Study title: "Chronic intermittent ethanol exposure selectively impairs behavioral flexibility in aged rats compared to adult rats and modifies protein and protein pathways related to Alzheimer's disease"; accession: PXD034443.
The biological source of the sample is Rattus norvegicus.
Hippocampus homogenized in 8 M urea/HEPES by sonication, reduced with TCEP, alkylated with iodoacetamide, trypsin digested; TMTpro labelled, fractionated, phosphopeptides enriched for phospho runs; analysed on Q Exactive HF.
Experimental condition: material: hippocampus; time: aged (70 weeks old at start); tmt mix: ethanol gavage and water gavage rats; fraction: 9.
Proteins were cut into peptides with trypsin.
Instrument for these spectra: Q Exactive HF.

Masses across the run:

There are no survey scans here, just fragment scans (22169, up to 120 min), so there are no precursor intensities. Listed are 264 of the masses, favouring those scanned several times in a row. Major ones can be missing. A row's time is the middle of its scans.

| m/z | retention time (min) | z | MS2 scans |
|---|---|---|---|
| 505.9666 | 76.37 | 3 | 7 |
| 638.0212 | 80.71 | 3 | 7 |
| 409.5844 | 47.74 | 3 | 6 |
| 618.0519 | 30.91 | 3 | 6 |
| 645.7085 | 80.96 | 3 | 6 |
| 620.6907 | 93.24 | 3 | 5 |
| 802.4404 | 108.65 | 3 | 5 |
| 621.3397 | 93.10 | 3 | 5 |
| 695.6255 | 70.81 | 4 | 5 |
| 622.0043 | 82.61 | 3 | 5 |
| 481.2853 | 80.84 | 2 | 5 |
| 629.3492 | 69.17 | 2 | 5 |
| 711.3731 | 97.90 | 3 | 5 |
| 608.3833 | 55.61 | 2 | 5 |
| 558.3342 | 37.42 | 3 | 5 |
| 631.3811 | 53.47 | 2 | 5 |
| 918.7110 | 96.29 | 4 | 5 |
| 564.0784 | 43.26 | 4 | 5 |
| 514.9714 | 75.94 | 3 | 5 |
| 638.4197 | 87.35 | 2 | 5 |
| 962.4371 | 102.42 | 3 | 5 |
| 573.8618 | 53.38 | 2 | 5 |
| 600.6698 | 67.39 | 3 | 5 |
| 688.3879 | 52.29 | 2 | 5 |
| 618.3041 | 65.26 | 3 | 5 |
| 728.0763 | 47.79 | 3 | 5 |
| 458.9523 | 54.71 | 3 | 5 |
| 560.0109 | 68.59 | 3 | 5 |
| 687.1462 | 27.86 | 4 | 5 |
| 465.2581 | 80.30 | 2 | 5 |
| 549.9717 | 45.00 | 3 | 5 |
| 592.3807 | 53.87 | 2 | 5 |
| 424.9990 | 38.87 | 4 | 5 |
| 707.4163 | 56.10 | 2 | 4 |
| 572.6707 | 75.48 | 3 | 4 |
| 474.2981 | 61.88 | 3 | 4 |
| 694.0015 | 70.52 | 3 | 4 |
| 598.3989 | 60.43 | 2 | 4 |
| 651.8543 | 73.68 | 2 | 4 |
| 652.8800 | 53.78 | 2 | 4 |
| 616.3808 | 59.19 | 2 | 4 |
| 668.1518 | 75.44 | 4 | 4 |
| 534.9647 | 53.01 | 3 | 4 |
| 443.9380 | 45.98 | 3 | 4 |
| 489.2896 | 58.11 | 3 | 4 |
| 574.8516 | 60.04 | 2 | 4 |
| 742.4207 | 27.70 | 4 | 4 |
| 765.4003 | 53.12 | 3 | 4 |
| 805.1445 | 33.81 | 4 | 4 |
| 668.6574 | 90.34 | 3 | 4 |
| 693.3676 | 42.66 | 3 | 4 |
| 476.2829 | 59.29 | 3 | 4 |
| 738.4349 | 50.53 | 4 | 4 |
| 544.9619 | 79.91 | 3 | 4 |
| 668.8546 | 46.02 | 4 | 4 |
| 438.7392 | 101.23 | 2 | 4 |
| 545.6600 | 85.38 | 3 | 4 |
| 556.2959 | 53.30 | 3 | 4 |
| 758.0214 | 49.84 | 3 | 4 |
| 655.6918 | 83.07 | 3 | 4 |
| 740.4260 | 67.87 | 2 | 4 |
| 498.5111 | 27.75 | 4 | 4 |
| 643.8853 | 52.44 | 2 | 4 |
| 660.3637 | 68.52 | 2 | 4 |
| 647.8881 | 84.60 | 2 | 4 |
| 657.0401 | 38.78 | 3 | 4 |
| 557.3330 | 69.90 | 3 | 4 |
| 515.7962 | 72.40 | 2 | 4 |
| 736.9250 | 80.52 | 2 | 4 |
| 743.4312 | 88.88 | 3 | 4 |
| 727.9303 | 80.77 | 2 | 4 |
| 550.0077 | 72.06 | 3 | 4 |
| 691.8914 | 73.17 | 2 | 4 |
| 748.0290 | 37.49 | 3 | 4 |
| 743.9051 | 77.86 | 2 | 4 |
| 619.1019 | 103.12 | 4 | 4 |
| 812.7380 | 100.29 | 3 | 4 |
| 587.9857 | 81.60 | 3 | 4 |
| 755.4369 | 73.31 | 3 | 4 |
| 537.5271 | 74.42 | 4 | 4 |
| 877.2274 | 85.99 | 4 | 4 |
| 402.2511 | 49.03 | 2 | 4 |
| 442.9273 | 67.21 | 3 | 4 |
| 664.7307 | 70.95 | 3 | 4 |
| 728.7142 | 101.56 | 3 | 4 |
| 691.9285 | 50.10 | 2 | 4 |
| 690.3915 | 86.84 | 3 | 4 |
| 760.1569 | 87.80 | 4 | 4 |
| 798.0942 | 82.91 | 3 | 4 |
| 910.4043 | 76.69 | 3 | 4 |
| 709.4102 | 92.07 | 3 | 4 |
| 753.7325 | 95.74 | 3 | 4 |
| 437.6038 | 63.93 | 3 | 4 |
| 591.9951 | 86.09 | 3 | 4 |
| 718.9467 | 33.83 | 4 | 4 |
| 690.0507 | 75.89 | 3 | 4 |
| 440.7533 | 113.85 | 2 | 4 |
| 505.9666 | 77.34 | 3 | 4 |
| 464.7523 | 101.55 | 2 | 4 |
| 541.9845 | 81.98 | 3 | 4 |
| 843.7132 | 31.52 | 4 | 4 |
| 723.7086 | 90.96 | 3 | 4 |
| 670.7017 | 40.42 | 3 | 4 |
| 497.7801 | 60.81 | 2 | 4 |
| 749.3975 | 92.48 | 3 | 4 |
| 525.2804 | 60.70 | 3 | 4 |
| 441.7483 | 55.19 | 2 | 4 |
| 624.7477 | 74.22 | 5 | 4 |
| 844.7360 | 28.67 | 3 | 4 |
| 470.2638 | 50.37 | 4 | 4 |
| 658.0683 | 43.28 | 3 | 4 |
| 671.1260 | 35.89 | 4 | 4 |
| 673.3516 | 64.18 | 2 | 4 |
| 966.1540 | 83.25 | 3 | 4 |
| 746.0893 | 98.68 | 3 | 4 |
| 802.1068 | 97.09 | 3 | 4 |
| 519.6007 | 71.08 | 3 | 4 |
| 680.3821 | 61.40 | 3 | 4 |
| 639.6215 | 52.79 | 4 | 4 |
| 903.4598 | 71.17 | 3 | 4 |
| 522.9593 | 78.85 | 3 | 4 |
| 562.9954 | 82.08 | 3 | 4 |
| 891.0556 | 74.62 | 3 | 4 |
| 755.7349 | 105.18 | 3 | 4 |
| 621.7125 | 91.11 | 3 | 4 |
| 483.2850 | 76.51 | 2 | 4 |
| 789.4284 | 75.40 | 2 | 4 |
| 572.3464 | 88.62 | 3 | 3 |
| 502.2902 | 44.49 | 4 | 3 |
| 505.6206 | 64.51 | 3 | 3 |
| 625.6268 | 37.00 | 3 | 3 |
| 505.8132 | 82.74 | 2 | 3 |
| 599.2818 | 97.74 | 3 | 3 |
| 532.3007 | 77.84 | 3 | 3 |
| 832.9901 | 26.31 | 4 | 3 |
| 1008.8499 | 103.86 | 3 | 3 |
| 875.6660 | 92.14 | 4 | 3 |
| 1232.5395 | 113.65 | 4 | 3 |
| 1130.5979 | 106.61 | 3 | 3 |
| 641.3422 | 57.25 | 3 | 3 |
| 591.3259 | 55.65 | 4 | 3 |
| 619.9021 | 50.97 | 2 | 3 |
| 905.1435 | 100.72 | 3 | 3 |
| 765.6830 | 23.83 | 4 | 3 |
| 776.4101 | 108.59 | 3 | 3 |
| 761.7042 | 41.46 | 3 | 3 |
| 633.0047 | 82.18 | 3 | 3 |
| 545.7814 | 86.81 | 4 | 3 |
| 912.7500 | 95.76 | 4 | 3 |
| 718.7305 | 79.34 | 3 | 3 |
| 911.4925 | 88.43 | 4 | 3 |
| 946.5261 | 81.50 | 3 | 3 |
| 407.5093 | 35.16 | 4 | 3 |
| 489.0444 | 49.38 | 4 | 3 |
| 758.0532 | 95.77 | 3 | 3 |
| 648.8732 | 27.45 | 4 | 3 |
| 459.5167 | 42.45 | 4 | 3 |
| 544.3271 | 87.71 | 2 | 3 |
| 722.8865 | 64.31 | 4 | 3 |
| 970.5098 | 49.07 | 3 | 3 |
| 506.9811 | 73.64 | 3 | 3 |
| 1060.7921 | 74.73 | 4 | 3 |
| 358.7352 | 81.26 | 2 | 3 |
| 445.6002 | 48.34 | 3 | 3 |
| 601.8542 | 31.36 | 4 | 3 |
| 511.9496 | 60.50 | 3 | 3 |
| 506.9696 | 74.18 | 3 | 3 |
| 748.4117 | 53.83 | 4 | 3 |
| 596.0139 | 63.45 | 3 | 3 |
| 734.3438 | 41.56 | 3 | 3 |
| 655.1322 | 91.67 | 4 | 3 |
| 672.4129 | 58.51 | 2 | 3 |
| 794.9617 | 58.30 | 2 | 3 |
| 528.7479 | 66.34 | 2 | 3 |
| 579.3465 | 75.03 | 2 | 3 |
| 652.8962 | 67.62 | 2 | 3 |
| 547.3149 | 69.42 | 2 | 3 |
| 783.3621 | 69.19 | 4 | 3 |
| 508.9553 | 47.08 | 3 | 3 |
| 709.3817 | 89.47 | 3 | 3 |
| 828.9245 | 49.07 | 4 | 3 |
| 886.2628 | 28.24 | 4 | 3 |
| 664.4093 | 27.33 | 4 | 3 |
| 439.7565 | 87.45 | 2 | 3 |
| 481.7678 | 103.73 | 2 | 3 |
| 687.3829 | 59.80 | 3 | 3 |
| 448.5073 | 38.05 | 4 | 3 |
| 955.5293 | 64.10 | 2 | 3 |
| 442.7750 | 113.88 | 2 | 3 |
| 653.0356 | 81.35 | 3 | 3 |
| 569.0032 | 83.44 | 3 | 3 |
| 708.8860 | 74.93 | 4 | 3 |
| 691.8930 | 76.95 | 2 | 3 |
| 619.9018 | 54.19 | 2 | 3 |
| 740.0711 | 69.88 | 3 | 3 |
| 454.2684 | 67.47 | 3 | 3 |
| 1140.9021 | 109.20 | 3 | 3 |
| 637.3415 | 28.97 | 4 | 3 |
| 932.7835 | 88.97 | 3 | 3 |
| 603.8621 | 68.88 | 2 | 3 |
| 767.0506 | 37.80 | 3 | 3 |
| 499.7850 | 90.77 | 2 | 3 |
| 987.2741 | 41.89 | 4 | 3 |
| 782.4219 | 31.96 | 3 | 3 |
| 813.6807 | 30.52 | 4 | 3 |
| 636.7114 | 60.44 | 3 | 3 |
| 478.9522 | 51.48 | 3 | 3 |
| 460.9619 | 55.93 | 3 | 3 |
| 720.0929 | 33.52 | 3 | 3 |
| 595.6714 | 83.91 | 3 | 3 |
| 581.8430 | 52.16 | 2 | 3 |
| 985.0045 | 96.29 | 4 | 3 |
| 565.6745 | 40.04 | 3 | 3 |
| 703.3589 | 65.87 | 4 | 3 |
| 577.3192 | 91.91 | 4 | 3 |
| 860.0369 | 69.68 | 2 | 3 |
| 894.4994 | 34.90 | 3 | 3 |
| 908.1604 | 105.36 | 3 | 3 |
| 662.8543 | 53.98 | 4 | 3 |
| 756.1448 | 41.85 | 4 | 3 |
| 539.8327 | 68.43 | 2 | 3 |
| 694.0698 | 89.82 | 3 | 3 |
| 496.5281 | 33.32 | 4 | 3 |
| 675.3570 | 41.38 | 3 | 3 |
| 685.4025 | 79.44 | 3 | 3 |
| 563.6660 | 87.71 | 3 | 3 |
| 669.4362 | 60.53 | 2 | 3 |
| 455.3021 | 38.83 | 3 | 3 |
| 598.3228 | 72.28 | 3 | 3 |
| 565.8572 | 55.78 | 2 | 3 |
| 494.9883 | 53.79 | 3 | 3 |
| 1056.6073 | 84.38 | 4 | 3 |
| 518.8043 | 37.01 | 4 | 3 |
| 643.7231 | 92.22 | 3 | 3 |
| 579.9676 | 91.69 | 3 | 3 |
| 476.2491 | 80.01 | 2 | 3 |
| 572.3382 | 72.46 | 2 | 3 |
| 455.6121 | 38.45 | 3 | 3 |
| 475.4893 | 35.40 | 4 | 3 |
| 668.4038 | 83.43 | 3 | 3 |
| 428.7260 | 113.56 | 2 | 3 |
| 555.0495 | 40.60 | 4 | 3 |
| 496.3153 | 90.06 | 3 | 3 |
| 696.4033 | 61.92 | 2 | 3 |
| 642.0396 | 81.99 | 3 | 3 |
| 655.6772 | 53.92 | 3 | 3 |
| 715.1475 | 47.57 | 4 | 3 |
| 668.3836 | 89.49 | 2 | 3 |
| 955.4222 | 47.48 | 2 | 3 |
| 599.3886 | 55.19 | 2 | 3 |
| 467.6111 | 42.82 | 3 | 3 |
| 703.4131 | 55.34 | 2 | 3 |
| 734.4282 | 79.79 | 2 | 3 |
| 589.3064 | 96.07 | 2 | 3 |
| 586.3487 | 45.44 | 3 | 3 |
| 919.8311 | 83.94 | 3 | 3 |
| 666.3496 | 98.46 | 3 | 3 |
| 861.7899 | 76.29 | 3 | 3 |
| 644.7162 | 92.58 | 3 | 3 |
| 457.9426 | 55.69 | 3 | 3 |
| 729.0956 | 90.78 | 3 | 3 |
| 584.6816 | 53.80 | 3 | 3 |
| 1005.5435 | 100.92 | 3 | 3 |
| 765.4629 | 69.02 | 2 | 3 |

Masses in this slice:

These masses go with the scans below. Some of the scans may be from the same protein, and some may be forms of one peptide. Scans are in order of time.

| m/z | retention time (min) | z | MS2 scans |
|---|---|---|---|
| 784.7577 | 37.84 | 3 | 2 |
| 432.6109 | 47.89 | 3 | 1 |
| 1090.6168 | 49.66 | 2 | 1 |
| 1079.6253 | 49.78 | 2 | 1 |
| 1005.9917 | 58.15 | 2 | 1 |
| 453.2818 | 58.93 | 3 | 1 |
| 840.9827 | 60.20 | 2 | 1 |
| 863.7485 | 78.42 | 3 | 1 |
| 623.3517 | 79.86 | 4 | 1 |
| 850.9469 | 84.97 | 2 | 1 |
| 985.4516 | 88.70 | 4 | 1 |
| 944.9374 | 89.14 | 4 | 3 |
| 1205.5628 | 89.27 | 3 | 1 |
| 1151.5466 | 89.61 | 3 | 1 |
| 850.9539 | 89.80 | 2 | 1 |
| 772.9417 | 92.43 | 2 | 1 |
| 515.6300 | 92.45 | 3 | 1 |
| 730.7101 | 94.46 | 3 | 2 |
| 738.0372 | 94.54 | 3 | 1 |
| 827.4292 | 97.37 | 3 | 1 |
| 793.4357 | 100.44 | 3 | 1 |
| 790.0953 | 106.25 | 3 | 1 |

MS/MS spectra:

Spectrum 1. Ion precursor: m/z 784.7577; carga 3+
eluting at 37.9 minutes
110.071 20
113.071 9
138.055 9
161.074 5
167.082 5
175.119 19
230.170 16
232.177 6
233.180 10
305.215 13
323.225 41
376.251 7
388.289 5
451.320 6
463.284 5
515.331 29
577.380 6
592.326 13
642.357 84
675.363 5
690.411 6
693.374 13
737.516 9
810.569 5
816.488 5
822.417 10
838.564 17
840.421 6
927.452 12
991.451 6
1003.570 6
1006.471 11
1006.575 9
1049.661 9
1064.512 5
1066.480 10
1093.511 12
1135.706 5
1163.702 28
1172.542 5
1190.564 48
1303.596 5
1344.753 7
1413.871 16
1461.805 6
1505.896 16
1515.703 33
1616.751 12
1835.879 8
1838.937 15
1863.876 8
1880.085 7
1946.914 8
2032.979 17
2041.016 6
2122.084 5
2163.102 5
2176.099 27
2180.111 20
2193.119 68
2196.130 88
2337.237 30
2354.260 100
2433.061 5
Assignments: 175.12 (y1); 305.22 (tag ion); 515.33 (y4); 737.52 (b1); 810.57 (a2); 838.56 (b2); 1049.66 (b4); 1135.71 (a5); 1163.70 (b5); 1172.54 (y10-NH3); 1303.60 (y11)
ID: [TMTpro]-K[TMTpro]TPNNPSC[Carbamidomethyl]NTDLINR [90%]

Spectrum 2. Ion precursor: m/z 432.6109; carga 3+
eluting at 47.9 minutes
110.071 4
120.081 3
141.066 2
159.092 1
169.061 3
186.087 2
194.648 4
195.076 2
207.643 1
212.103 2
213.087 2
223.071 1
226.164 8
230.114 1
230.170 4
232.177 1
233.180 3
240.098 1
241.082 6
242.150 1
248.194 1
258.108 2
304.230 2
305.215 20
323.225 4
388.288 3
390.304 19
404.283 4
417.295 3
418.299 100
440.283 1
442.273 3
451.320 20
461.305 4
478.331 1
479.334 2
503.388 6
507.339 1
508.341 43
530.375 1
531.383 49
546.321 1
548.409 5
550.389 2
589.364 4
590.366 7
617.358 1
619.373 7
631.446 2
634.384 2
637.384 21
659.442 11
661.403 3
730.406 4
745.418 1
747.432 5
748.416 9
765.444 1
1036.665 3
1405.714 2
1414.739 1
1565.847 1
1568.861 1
Assignments: 226.16 (y1^2); 258.11 (int. DAA); 305.22 (tag ion); 390.30 (a1); 418.30 (b1); 451.32 (y1); 503.39 (a2); 508.34 (y2); 531.38 (b2); 747.43 (y5-H2O); 748.42 (y5-NH3); 765.44 (y5)
ID: [TMTpro]-ILDAAGK[TMTpro] [65%]

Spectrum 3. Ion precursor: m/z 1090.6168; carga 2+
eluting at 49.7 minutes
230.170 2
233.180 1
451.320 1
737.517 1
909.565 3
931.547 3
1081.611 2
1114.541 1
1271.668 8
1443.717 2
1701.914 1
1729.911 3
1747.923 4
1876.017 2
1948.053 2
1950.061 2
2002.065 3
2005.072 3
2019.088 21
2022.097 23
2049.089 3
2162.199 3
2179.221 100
Assignments: 451.32 (y1); 737.52 (b1); 909.57 (b3); 1081.61 (prec-H2O^2); 1271.67 (y8); 1443.72 (y10); 1701.91 (a10); 1729.91 (b10)
ID: [TMTpro]-K[TMTpro]GDLQWNAGEK[TMTpro] with a sodium ion in place of a proton (+21.982 Da); the site is not settled [40%]

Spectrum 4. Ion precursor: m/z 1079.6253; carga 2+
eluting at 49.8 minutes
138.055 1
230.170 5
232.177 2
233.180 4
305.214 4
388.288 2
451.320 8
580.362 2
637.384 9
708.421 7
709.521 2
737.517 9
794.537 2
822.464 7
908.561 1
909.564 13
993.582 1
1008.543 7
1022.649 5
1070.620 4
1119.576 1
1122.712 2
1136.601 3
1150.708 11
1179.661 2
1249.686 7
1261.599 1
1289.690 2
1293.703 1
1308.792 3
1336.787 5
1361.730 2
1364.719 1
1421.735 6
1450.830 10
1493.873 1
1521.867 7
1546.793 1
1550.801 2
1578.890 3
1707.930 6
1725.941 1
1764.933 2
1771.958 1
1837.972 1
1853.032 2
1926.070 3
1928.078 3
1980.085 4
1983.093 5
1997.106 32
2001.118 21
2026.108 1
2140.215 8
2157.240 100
Assignments: 305.21 (tag ion); 451.32 (y1); 580.36 (y2); 637.38 (y3); 708.42 (y4); 709.52 (a1); 737.52 (b1); 794.54 (b2); 822.46 (y5); 909.56 (b3); 1008.54 (y6); 1022.65 (b4); 1070.62 (prec-H2O^2); 1119.58 (y7-NH3); 1122.71 (a5); 1136.60 (y7); 1150.71 (b5); 1249.69 (y8); 1308.79 (a6); 1336.79 (b6); 1364.72 (y9); 1421.74 (y10); 1450.83 (b7); 1493.87 (a8); 1521.87 (b8); 1578.89 (b9); 1707.93 (b10)
ID: [TMTpro]-K[TMTpro]GDLQWNAGEK[TMTpro] [99%]

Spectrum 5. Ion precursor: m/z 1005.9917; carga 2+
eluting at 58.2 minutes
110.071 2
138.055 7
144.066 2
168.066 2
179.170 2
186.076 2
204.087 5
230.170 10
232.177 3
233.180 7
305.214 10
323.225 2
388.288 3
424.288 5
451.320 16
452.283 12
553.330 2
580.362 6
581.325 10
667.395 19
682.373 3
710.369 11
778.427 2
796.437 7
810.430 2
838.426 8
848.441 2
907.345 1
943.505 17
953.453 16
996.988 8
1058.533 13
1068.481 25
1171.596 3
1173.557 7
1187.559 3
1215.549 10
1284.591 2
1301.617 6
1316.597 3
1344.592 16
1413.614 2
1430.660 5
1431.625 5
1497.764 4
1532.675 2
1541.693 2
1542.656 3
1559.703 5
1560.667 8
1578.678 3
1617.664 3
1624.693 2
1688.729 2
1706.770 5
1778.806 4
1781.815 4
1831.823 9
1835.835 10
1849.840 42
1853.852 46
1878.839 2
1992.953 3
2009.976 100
Assignments: 305.21 (tag ion); 424.29 (a1); 451.32 (y1); 452.28 (b1); 553.33 (a2); 580.36 (y2); 581.33 (b2); 667.40 (y3); 682.37 (a3); 710.37 (b3); 778.43 (y4-H2O); 796.44 (y4); 810.43 (a4); 838.43 (b4); 943.51 (y5); 953.45 (b5); 996.99 (prec-H2O^2); 1058.53 (y6); 1068.48 (b6); 1173.56 (y7); 1187.56 (a7); 1215.55 (b7); 1284.59 (y8-NH3); 1301.62 (y8); 1316.60 (a8); 1344.59 (b8); 1413.61 (b9-H2O); 1430.66 (y9); 1431.63 (b9); 1532.68 (a10); 1541.69 (y10-H2O); 1542.66 (b10-H2O); 1559.70 (y10); 1560.67 (b10)
ID: [TMTpro]-FEEQDDFESEK[TMTpro] [99%]

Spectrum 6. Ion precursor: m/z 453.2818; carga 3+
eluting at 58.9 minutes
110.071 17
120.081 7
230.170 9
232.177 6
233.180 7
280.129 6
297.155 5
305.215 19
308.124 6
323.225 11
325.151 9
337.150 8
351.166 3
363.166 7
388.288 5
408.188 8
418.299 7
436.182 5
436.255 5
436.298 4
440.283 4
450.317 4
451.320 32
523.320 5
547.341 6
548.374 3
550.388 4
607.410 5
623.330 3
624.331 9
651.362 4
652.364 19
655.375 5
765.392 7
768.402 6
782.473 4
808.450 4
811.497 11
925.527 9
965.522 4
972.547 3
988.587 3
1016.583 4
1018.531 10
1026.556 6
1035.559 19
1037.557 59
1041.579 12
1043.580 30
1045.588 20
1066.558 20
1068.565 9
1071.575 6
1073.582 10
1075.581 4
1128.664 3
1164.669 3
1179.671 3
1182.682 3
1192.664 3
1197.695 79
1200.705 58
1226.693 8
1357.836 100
Assignments: 120.08 (immonium F); 305.22 (tag ion); 451.32 (y1); 523.32 (b2); 550.39 (y2); 607.41 (y3); 652.36 (b3); 808.45 (b5); 1357.84 (prec)
ID: [TMTpro]-FAEVGVK[TMTpro] [70%]

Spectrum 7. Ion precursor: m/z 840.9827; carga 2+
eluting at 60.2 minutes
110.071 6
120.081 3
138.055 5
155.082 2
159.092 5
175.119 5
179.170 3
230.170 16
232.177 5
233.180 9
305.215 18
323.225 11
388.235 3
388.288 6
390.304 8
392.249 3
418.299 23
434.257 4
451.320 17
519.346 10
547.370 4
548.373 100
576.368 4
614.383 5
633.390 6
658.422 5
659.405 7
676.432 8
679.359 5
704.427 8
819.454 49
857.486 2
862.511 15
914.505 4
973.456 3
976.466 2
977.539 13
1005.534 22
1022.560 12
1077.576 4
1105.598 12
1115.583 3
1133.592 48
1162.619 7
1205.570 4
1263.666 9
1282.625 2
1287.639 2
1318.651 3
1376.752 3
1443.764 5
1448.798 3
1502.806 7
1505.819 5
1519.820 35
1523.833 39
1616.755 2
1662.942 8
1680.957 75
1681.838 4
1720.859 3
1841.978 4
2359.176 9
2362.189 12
Assignments: 159.09 (immonium W); 305.22 (tag ion); 390.30 (a1); 418.30 (b1); 451.32 (y1); 519.35 (b2); 548.37 (y2); 576.37 (b3); 633.39 (b4); 658.42 (y3-H2O); 659.41 (y3-NH3); 676.43 (y3); 704.43 (b5); 819.45 (b6); 862.51 (y4); 977.54 (y5); 1005.53 (b7); 1105.60 (y7); 1115.58 (b8-H2O); 1133.59 (b8); 1162.62 (y8); 1263.67 (y9); 1680.96 (prec)
ID: [TMTpro]-LTGGAN[Deamidated]WQPK[TMTpro] [99%]

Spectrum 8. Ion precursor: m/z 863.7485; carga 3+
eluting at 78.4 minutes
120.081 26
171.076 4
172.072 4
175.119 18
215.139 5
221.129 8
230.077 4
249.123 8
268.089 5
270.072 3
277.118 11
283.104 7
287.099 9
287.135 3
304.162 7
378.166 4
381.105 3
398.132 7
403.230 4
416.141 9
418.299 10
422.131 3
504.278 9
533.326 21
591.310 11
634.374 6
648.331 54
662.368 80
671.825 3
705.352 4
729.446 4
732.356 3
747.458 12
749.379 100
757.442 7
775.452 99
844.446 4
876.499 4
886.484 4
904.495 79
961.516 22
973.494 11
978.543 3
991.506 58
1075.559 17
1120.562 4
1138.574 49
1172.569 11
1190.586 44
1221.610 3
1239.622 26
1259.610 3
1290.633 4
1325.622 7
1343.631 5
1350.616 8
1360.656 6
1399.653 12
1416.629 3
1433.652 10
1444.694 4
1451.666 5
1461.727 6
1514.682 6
Assignments: 120.08 (immonium F); 172.07 (int. GN); 175.12 (y1); 215.14 (int. IT); 221.13 (int. TF-CO); 230.08 (int. ND); 249.12 (int. TF); 277.12 (int. FE); 287.10 (int. GND); 287.14 (y2-NH3); 304.16 (y2); 378.17 (int. TFE); 403.23 (y3); 416.14 (int. EGND); 418.30 (b1); 504.28 (y4); 533.33 (b2); 591.31 (y5); 634.37 (a3); 648.33 (y6); 662.37 (b3); 732.36 (y7-NH3); 747.46 (a4); 749.38 (y7); 757.44 (b4-H2O); 775.45 (b4); 844.45 (y8-H2O); 876.50 (a5); 886.48 (b5-H2O); 904.50 (b5); 961.52 (b6); 973.49 (y9-H2O); 991.51 (y9); 1075.56 (b7); 1120.56 (y10-H2O); 1138.57 (y10); 1172.57 (b8-H2O); 1190.59 (b8); 1221.61 (y11-H2O); 1239.62 (y11); 1350.62 (b9); 1399.65 (y12); 1433.65 (b10-H2O); 1451.67 (b10); 1514.68 (y13)
ID: [TMTpro]-LDEIEGNDC[Carbamidomethyl]TFEITGSTVER [99%]

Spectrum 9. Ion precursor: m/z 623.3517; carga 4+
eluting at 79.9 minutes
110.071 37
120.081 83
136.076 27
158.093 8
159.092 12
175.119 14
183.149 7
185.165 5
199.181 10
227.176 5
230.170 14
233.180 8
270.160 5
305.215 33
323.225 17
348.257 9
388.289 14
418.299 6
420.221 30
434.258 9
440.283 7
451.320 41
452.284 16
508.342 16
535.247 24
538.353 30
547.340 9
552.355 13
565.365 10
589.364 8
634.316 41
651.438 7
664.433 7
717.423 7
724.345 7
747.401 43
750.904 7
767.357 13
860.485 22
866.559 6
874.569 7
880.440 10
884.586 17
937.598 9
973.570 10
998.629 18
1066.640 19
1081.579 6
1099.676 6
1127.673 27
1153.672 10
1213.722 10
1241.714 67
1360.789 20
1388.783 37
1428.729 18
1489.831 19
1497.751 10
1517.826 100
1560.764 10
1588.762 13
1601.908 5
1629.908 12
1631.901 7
Assignments: 120.08 (immonium F); 158.09 (y1-NH3); 175.12 (y1); 199.18 (int. II-CO); 227.18 (int. II); 305.22 (tag ion); 420.22 (y4); 452.28 (b1); 535.25 (y5); 634.32 (y6); 747.40 (y7); 750.90 (b7-NH3^2); 860.49 (y8); 884.59 (b2); 973.57 (y9); 998.63 (b3); 1099.68 (a4); 1127.67 (b4); 1213.72 (a5); 1241.71 (b5); 1360.79 (a6); 1388.78 (b6); 1489.83 (a7); 1517.83 (b7)
ID: [TMTpro]-FK[TMTpro]NENFEIIIVDTSGR [99%]

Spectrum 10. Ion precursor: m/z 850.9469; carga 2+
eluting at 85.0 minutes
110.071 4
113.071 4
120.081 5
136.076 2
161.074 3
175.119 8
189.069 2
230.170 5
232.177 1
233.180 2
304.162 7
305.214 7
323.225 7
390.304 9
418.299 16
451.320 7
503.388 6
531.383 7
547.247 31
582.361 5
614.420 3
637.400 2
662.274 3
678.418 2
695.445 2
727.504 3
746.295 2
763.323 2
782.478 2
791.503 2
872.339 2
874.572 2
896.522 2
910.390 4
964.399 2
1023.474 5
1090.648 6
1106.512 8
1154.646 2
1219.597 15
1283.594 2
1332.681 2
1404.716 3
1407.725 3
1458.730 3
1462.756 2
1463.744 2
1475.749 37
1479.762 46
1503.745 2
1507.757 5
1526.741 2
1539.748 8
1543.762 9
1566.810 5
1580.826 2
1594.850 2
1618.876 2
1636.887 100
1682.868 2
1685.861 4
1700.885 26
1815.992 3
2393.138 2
Assignments: 120.08 (immonium F); 175.12 (y1); 304.16 (y2); 305.21 (tag ion); 390.30 (a1); 418.30 (b1); 503.39 (a2); 531.38 (b2); 547.25 (y5); 614.42 (b3-CH4SO); 662.27 (y6); 678.42 (b3); 727.50 (b4-CH4SO); 746.30 (y7-NH3); 763.32 (y7); 791.50 (b4); 874.57 (b5-CH4SO); 910.39 (y8); 1023.47 (y9); 1090.65 (b7-CH4SO); 1106.51 (y10-CH4SO); 1154.65 (b7); 1219.60 (y11-CH4SO); 1283.59 (y11); 1700.89 (prec)
ID: [TMTpro]-IIM[Oxidation]LFTDGGEER [99%]

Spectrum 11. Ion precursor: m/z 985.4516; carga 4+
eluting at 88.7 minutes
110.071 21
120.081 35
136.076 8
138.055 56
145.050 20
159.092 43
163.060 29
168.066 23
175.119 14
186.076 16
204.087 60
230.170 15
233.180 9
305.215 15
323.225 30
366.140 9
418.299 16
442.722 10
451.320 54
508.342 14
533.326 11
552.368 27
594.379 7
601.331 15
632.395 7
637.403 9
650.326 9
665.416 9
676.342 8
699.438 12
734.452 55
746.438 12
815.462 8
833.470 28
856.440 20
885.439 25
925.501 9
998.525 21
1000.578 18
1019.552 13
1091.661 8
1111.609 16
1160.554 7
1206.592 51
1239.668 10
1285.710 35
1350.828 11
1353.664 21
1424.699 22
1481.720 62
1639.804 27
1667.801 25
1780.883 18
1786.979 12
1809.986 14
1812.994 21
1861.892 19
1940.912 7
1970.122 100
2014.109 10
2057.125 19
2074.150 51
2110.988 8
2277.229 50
Assignments: 120.08 (immonium F); 138.06 (HexNAc fragment); 159.09 (immonium W); 168.07 (HexNAc-2H2O); 186.08 (HexNAc-H2O); 204.09 (HexNAc); 305.22 (tag ion); 366.14 (HexHexNAc); 418.30 (b1); 451.32 (y1); 533.33 (b2); 552.37 (y2); 632.40 (b3); 699.44 (y3); 746.44 (b4); 815.46 (b5-H2O); 833.47 (b5); 925.50 (y5-NH3); 1019.55 (b6); 2074.15 (Y0); 2277.23 (Y1)
ID: [TMTpro]-IDVNSWIEN[Glycan:HexNAc2Hex9]FTK[TMTpro] [90%]

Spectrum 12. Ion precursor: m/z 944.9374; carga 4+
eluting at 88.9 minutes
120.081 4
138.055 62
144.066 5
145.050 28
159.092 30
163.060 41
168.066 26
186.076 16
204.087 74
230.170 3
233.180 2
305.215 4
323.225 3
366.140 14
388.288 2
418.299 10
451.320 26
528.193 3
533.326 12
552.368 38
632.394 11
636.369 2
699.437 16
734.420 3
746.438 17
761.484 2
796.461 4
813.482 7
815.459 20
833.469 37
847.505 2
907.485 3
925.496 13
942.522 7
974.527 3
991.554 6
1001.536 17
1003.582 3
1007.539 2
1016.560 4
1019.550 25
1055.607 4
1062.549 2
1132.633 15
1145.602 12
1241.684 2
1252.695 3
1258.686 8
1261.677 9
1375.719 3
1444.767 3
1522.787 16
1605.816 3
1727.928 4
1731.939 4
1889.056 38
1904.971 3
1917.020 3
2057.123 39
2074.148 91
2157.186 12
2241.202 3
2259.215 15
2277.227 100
Assignments: 120.08 (immonium F); 138.06 (HexNAc fragment); 144.07 (HexNAc fragment); 159.09 (immonium W); 168.07 (HexNAc-2H2O); 186.08 (HexNAc-H2O); 204.09 (HexNAc); 305.22 (tag ion); 366.14 (HexHexNAc); 418.30 (b1); 451.32 (y1); 528.19 (Hex2HexNAc); 533.33 (b2); 552.37 (y2); 632.39 (b3); 699.44 (y3); 746.44 (b4); 796.46 (y4-NH3); 813.48 (y4); 815.46 (b5-H2O); 833.47 (b5); 925.50 (y5-NH3); 942.52 (y5); 991.55 (a6); 1001.54 (b6-H2O); 1019.55 (b6); 1055.61 (y6); 1132.63 (b7); 1241.68 (y7); 1261.68 (b8); 1375.72 (b9); 1522.79 (b10); 1605.82 (b11-H2O); 2074.15 (Y0); 2277.23 (Y1)
ID: [TMTpro]-IDVNSWIEN[Glycan:HexNAc2Hex8]FTK[TMTpro] [90%]

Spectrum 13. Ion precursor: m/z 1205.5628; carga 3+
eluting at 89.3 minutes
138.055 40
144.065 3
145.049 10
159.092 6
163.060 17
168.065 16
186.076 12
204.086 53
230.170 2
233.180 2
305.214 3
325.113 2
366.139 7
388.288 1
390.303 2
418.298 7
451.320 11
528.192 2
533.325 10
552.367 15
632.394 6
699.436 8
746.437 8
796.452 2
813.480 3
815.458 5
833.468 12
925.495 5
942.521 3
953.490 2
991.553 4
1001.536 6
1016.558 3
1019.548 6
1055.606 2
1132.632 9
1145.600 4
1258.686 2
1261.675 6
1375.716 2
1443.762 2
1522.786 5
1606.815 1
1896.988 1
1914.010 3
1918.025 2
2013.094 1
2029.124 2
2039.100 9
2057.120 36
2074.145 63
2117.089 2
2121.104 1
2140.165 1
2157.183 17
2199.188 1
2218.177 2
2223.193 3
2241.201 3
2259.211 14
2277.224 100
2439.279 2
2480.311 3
Assignments: 138.06 (HexNAc fragment); 144.07 (HexNAc fragment); 159.09 (immonium W); 168.07 (HexNAc-2H2O); 186.08 (HexNAc-H2O); 204.09 (HexNAc); 305.21 (tag ion); 366.14 (HexHexNAc); 390.30 (a1); 418.30 (b1); 451.32 (y1); 528.19 (Hex2HexNAc); 533.33 (b2); 552.37 (y2); 632.39 (b3); 699.44 (y3); 746.44 (b4); 796.45 (y4-NH3); 813.48 (y4); 815.46 (b5-H2O); 833.47 (b5); 925.50 (y5-NH3); 942.52 (y5); 991.55 (a6); 1001.54 (b6-H2O); 1019.55 (b6); 1055.61 (y6); 1132.63 (b7); 1261.68 (b8); 1375.72 (b9); 1522.79 (b10); 1606.82 (b11-NH3); 2074.15 (Y0); 2277.22 (Y1); 2480.31 (Y2)
ID: [TMTpro]-IDVNSWIEN[Glycan:HexNAc2Hex7]FTK[TMTpro] [90%]

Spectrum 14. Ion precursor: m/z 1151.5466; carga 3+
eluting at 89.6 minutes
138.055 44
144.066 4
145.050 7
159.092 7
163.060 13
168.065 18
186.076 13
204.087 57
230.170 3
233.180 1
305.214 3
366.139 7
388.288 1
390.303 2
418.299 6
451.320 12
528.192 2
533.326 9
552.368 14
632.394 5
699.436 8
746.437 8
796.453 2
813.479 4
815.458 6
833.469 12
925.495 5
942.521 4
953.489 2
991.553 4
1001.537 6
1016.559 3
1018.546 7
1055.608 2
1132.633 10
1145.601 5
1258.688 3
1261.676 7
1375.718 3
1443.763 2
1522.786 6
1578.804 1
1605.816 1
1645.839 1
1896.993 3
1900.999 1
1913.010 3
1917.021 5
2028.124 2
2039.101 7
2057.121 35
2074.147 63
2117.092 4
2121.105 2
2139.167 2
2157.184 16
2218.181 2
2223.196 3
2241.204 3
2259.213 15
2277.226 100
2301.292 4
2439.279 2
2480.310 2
Assignments: 138.06 (HexNAc fragment); 144.07 (HexNAc fragment); 159.09 (immonium W); 168.07 (HexNAc-2H2O); 186.08 (HexNAc-H2O); 204.09 (HexNAc); 305.21 (tag ion); 366.14 (HexHexNAc); 390.30 (a1); 418.30 (b1); 451.32 (y1); 528.19 (Hex2HexNAc); 533.33 (b2); 552.37 (y2); 632.39 (b3); 699.44 (y3); 746.44 (b4); 796.45 (y4-NH3); 813.48 (y4); 815.46 (b5-H2O); 833.47 (b5); 925.50 (y5-NH3); 942.52 (y5); 1001.54 (b6-H2O); 1055.61 (y6); 1132.63 (b7); 1261.68 (b8); 1375.72 (b9); 1522.79 (b10); 1605.82 (b11-H2O); 2074.15 (Y0); 2277.23 (Y1); 2480.31 (Y2)
ID: [TMTpro]-IDVNSWIEN[Glycan:HexNAc2Hex6]FTK[TMTpro] [90%]

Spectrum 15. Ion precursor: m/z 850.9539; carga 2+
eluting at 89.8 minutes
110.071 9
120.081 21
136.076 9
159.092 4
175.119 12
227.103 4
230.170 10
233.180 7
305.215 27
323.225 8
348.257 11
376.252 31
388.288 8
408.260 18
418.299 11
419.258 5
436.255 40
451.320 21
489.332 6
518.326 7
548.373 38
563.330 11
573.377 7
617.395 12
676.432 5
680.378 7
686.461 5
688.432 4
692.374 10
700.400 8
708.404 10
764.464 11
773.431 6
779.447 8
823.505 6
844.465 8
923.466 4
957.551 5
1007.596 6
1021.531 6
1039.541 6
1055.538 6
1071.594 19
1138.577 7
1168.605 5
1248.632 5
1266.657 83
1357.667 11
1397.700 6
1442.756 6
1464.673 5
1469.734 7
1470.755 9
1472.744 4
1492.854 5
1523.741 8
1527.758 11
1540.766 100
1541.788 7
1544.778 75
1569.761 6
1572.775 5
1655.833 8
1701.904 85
Assignments: 120.08 (immonium F); 175.12 (y1); 305.22 (tag ion); 408.26 (a1); 436.26 (b1); 563.33 (y4); 680.38 (b3); 692.37 (y5); 779.45 (b4); 1021.53 (y8); 1138.58 (b7); 1168.61 (y9); 1248.63 (y10-NH3)
ID: [TMTpro]-MPFVTEELFQR [90%]

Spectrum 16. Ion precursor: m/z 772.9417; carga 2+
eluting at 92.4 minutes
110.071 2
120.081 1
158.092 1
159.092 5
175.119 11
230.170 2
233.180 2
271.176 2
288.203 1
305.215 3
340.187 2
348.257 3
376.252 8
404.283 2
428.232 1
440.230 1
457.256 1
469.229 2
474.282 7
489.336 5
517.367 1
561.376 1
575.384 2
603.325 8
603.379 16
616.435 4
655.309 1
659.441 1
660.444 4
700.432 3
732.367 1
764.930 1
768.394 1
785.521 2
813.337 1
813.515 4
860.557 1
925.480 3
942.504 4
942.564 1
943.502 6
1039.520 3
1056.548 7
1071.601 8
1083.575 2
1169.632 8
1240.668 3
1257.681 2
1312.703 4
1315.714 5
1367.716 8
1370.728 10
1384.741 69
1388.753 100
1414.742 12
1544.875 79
Assignments: 158.09 (y1-NH3); 159.09 (immonium W); 175.12 (y1); 271.18 (y2-NH3); 288.20 (y2); 305.22 (tag ion); 340.19 (int. PLE); 348.26 (a1); 376.25 (b1); 457.26 (y3-NH3); 469.23 (int. PLEE); 474.28 (y3); 489.34 (b2); 575.38 (a3); 603.33 (y4); 603.38 (b3); 655.31 (int. PLEEW); 700.43 (b4); 732.37 (y5); 768.39 (int. PLEEWL); 785.52 (a5); 813.52 (b5); 925.48 (y7-NH3); 942.50 (y7); 942.56 (b6); 1039.52 (y8-NH3); 1056.55 (y8); 1071.60 (b7); 1169.63 (y9); 1257.68 (b8); 1544.88 (prec)
ID: [TMTpro]-ALNPLEEWLR [99%]

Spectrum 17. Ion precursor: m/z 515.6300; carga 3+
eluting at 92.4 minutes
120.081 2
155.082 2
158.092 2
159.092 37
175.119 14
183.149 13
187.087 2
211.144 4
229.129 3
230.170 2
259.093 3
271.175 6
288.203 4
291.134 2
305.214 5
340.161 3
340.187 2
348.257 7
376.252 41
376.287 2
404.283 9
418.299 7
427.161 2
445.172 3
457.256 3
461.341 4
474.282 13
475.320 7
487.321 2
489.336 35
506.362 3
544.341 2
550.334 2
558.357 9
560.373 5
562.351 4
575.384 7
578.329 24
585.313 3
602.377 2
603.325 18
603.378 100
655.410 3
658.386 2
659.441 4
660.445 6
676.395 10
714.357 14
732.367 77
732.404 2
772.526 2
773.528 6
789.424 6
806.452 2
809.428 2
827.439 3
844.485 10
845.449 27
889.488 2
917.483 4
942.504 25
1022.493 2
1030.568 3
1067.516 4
The same neutral mass as scan 16, in a different charge state and at about the same time. Recurring here: that scan's b2, b3, y1, y2, y3, y4, y5 and y7.
Assignments: 158.09 (y1-NH3); 159.09 (immonium W); 175.12 (y1); 183.15 (int. PL-CO); 211.14 (int. PL); 229.13 (y3-NH3^2); 259.09 (int. EE); 271.18 (y2-NH3); 288.20 (y2); 305.21 (tag ion); 340.19 (int. PLE); 348.26 (a1); 376.25 (b1); 427.16 (int. EEW-H2O); 445.17 (int. EEW); 457.26 (y3-NH3); 461.34 (a2); 474.28 (y3); 489.34 (b2); 575.38 (a3); 585.31 (y9^2); 603.33 (y4); 603.38 (b3); 714.36 (y5-H2O); 732.37 (y5); 827.44 (y6-H2O); 845.45 (y6); 942.50 (y7)
ID: [TMTpro]-ALNPLEEWLR [99%]

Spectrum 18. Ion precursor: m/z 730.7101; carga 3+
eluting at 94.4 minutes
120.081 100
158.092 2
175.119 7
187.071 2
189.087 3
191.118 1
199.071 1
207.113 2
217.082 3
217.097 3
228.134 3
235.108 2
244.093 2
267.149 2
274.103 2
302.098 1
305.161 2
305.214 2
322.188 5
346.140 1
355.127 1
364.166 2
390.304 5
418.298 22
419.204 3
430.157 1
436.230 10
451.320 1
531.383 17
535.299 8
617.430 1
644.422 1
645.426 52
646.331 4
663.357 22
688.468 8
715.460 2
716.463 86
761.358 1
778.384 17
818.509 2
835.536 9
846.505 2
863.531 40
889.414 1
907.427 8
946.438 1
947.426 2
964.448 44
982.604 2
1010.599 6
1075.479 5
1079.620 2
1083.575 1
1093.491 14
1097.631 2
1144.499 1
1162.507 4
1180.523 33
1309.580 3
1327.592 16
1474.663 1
Assignments: 120.08 (immonium F); 158.09 (y1-NH3); 175.12 (y1); 187.07 (int. EG); 189.09 (int. SE-CO); 199.07 (int. SE-H2O); 207.11 (int. FS-CO); 217.08 (int. SE); 217.10 (int. FS-H2O); 228.13 (int. IN); 235.11 (int. FS); 244.09 (int. DQ); 274.10 (int. SEG); 302.10 (int. GED); 305.16 (y2-NH3); 305.21 (tag ion); 322.19 (y2); 390.30 (a1); 418.30 (b1); 419.20 (y3-NH3); 430.16 (int. GEDQ); 436.23 (y3); 531.38 (b2); 535.30 (y4); 617.43 (a3); 645.43 (b3); 646.33 (y5-NH3); 663.36 (y5); 688.47 (a4); 716.46 (b4); 761.36 (y6-NH3); 778.38 (y6); 835.54 (a5); 846.51 (b5-NH3); 863.53 (b5); 889.41 (y7-H2O); 907.43 (y7); 946.44 (y8-H2O); 947.43 (y8-NH3); 964.45 (y8); 982.60 (a6); 1010.60 (b6); 1075.48 (y9-H2O); 1079.62 (b7-H2O); 1093.49 (y9); 1097.63 (b7); 1162.51 (y10-H2O); 1180.52 (y10); 1309.58 (y11-H2O); 1327.59 (y11); 1474.66 (y12)
ID: [TMTpro]-IINAFFSEGEDQVNFR [99%]

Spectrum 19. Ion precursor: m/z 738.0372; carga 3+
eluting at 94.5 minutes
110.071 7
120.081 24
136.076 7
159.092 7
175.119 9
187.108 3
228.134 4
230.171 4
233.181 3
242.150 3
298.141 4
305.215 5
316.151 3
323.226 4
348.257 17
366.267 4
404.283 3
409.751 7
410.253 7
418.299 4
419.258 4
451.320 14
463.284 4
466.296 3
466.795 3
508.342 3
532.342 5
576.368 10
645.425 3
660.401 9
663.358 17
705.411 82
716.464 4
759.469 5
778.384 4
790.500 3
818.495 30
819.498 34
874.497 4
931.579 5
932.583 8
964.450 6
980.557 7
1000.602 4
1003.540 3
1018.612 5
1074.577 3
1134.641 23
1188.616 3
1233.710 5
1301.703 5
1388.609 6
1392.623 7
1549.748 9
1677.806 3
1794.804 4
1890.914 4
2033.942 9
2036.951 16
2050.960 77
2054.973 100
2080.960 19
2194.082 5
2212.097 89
Assignments: 120.08 (immonium F); 175.12 (y1); 305.22 (tag ion); 418.30 (b1); 645.43 (b3); 663.36 (y5); 716.46 (b4); 778.38 (y6); 964.45 (y8); 1549.75 (b11); 1677.81 (b12); 1794.80 (y15); 1890.91 (b14); 2212.10 (prec)
ID: [TMTpro]-IINAFFSEGEDQVNFR and a sodium ion in place of a proton (+21.982 Da), position not fixed by the fragments [40%]

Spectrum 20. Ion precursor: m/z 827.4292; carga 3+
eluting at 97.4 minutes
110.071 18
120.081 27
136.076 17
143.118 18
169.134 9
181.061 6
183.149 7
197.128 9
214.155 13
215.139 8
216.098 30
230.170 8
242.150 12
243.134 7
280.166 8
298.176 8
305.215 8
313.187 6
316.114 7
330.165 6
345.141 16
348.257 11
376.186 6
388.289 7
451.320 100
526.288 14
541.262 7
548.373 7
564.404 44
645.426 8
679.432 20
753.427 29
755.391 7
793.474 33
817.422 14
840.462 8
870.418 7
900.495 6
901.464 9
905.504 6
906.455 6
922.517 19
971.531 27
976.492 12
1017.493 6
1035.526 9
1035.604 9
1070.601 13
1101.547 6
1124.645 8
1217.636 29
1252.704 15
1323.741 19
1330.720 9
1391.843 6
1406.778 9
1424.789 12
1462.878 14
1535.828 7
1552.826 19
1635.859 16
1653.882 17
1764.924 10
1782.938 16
Assignments: 120.08 (immonium F); 216.10 (b2); 280.17 (int. PVT-H2O); 298.18 (int. PVT); 305.22 (tag ion); 316.11 (int. DAE); 330.17 (int. TLD); 345.14 (b3); 376.19 (int. LDF); 451.32 (y1); 526.29 (int. PVTLD); 541.26 (b5); 564.40 (y2); 679.43 (y3); 755.39 (b7); 793.47 (y4); 870.42 (b8); 922.52 (y5); 1017.49 (b9); 1035.60 (y6)
ID: SQEPVTLDFLDAELENDIK[TMTpro] [99%]

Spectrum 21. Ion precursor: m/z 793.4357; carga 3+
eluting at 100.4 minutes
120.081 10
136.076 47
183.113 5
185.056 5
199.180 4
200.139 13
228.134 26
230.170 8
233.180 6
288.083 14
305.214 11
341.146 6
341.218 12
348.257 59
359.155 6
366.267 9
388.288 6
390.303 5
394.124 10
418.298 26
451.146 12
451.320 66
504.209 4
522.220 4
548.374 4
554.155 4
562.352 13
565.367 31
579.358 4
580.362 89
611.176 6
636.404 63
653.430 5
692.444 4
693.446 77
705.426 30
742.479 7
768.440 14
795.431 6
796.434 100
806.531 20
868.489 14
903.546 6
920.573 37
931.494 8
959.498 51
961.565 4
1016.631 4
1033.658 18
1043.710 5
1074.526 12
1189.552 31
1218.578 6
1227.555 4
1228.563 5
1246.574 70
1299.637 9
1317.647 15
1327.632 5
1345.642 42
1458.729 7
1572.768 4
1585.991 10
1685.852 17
Assignments: 120.08 (immonium F); 136.08 (immonium Y); 200.14 (int. IN-CO); 228.13 (int. IN); 288.08 (int. N[Deamidated]DG); 305.21 (tag ion); 341.22 (int. INL); 390.30 (a1); 394.12 (int. YN[Deamidated]D); 418.30 (b1); 451.15 (int. YN[Deamidated]DG); 451.32 (y1); 554.16 (int. C[Carbamidomethyl]YN[Deamidated]D); 562.35 (y2-H2O); 565.37 (b2); 580.36 (y2); 636.40 (b3); 693.45 (y3); 768.44 (a4); 796.43 (b4); 806.53 (y4); 903.55 (y5-NH3); 920.57 (y5); 959.50 (b5); 1016.63 (y6-NH3); 1033.66 (y6); 1074.53 (b6); 1189.55 (b7); 1218.58 (a8); 1228.56 (b8-H2O); 1246.57 (b8); 1317.65 (a9); 1327.63 (b9-H2O); 1345.64 (b9); 1458.73 (b10); 1572.77 (b11); 1685.85 (b12)
ID: [TMTpro]-LFAC[Carbamidomethyl]YN[Deamidated]DGVINLLEK[TMTpro] [99%]

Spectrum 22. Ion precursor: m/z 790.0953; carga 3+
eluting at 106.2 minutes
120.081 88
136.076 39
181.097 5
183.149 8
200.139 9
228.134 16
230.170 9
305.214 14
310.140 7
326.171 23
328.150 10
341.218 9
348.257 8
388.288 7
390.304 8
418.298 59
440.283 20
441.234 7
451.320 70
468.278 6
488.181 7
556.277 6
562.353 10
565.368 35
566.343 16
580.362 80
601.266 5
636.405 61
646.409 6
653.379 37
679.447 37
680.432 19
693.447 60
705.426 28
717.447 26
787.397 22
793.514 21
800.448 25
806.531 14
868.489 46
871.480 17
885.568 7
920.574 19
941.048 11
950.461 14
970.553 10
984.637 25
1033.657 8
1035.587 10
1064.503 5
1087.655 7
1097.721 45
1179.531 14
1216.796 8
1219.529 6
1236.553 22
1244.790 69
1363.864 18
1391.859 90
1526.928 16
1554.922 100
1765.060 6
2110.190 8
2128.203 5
Compared with scan 21, the neutral mass is about 10.02 Da lighter. Recurring here: that scan's b2, b3, y1, y2, y3, y4, y5 and y6. Moved by the same mass: that scan's b6 to 1064.50, b7 to 1179.53, b8 to 1236.55.
Assignments: 120.08 (immonium F); 136.08 (immonium Y); 200.14 (int. IN-CO); 228.13 (int. IN); 305.21 (tag ion); 341.22 (int. INL); 390.30 (a1); 418.30 (b1); 451.32 (y1); 562.35 (y2-H2O); 565.37 (b2); 580.36 (y2); 636.41 (b3); 693.45 (y3); 787.40 (b4); 806.53 (y4); 920.57 (y5); 950.46 (b5); 1033.66 (y6); 1064.50 (b6); 1179.53 (b7); 1219.53 (b8-NH3); 1236.55 (b8)
ID: [TMTpro]-LFAC[Trioxidation]YNDGVINLLEK[TMTpro] [90%]

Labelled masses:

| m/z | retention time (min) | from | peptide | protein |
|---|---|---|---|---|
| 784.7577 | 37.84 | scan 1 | [TMTpro]-K[TMTpro]TPNNPSC[Carbamidomethyl]NTDLINR | Cacna2d1 |
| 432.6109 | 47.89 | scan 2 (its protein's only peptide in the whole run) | [TMTpro]-ILDAAGK[TMTpro] (uncertain) | Dpys, if the peptide is right (rests on one peptide) |
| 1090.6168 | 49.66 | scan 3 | [TMTpro]-K[TMTpro]GDLQWNAGEK[TMTpro] plus a sodium ion in place of a proton (+21.982 Da), site not determined (only a guess) | Snap91, if the peptide is right |
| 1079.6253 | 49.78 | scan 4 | [TMTpro]-K[TMTpro]GDLQWNAGEK[TMTpro] | Snap91 |
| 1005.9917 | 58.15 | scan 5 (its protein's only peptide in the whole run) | [TMTpro]-FEEQDDFESEK[TMTpro] | Osbpl8 (rests on one peptide) |
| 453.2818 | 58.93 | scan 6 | [TMTpro]-FAEVGVK[TMTpro] (uncertain) | - |
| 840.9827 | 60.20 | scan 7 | [TMTpro]-LTGGAN[Deamidated]WQPK[TMTpro] | Snap91 |
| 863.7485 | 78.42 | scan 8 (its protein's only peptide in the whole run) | [TMTpro]-LDEIEGNDC[Carbamidomethyl]TFEITGSTVER | Arhgef6 (rests on one peptide) |
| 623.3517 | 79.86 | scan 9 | [TMTpro]-FK[TMTpro]NENFEIIIVDTSGR | Srp54 |
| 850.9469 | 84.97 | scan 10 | [TMTpro]-IIM[Oxidation]LFTDGGEER | Cacna2d1 |
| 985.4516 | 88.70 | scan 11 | [TMTpro]-IDVNSWIEN[Glycan:HexNAc2Hex9]FTK[TMTpro] | Cacna2d1 |
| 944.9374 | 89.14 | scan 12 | [TMTpro]-IDVNSWIEN[Glycan:HexNAc2Hex8]FTK[TMTpro] | Cacna2d1 |
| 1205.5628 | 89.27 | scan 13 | [TMTpro]-IDVNSWIEN[Glycan:HexNAc2Hex7]FTK[TMTpro] | Cacna2d1 |
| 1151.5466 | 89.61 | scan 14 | [TMTpro]-IDVNSWIEN[Glycan:HexNAc2Hex6]FTK[TMTpro] | Cacna2d1 |
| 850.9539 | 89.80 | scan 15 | [TMTpro]-MPFVTEELFQR | Vars1 |
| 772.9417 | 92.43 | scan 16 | [TMTpro]-ALNPLEEWLR | Vars1 |
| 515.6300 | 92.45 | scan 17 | [TMTpro]-ALNPLEEWLR | Vars1 |
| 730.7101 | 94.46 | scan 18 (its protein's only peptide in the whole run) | [TMTpro]-IINAFFSEGEDQVNFR | Chp1 (rests on one peptide) |
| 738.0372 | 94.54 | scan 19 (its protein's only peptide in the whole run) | [TMTpro]-IINAFFSEGEDQVNFR with a sodium ion in place of a proton (+21.982 Da); the site is not settled (only a guess) | Chp1, if the peptide is right (rests on one peptide) |
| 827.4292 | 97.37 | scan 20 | SQEPVTLDFLDAELENDIK[TMTpro] | Cacna2d1 |
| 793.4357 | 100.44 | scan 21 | [TMTpro]-LFAC[Carbamidomethyl]YN[Deamidated]DGVINLLEK[TMTpro] | Snap91 |
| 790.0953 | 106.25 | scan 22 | [TMTpro]-LFAC[Trioxidation]YNDGVINLLEK[TMTpro] | Snap91 |

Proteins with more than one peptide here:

- Scans 1, 10, 11, 12, 13, 14 and 20: 4 peptides of Voltage-dependent calcium channel subunit alpha-2/delta-1 (Cacna2d1, P54290). These scans cover residues 356-367, 533-551, 678-692 and 804-815 of its 1091 residues.
- Scans 4, 7, 21 and 22: 3 peptides of Clathrin coat assembly protein AP180 (Snap91, Q05140). These scans cover residues 207-221, 789-799 and 801-810 of its 915 residues. Scan 3 may belong here too.
- Scans 15, 16 and 17: 2 peptides of Valine--tRNA ligase (Vars1, Q04462). These scans cover residues 138-147 and 1064-1074 of its 1264 residues.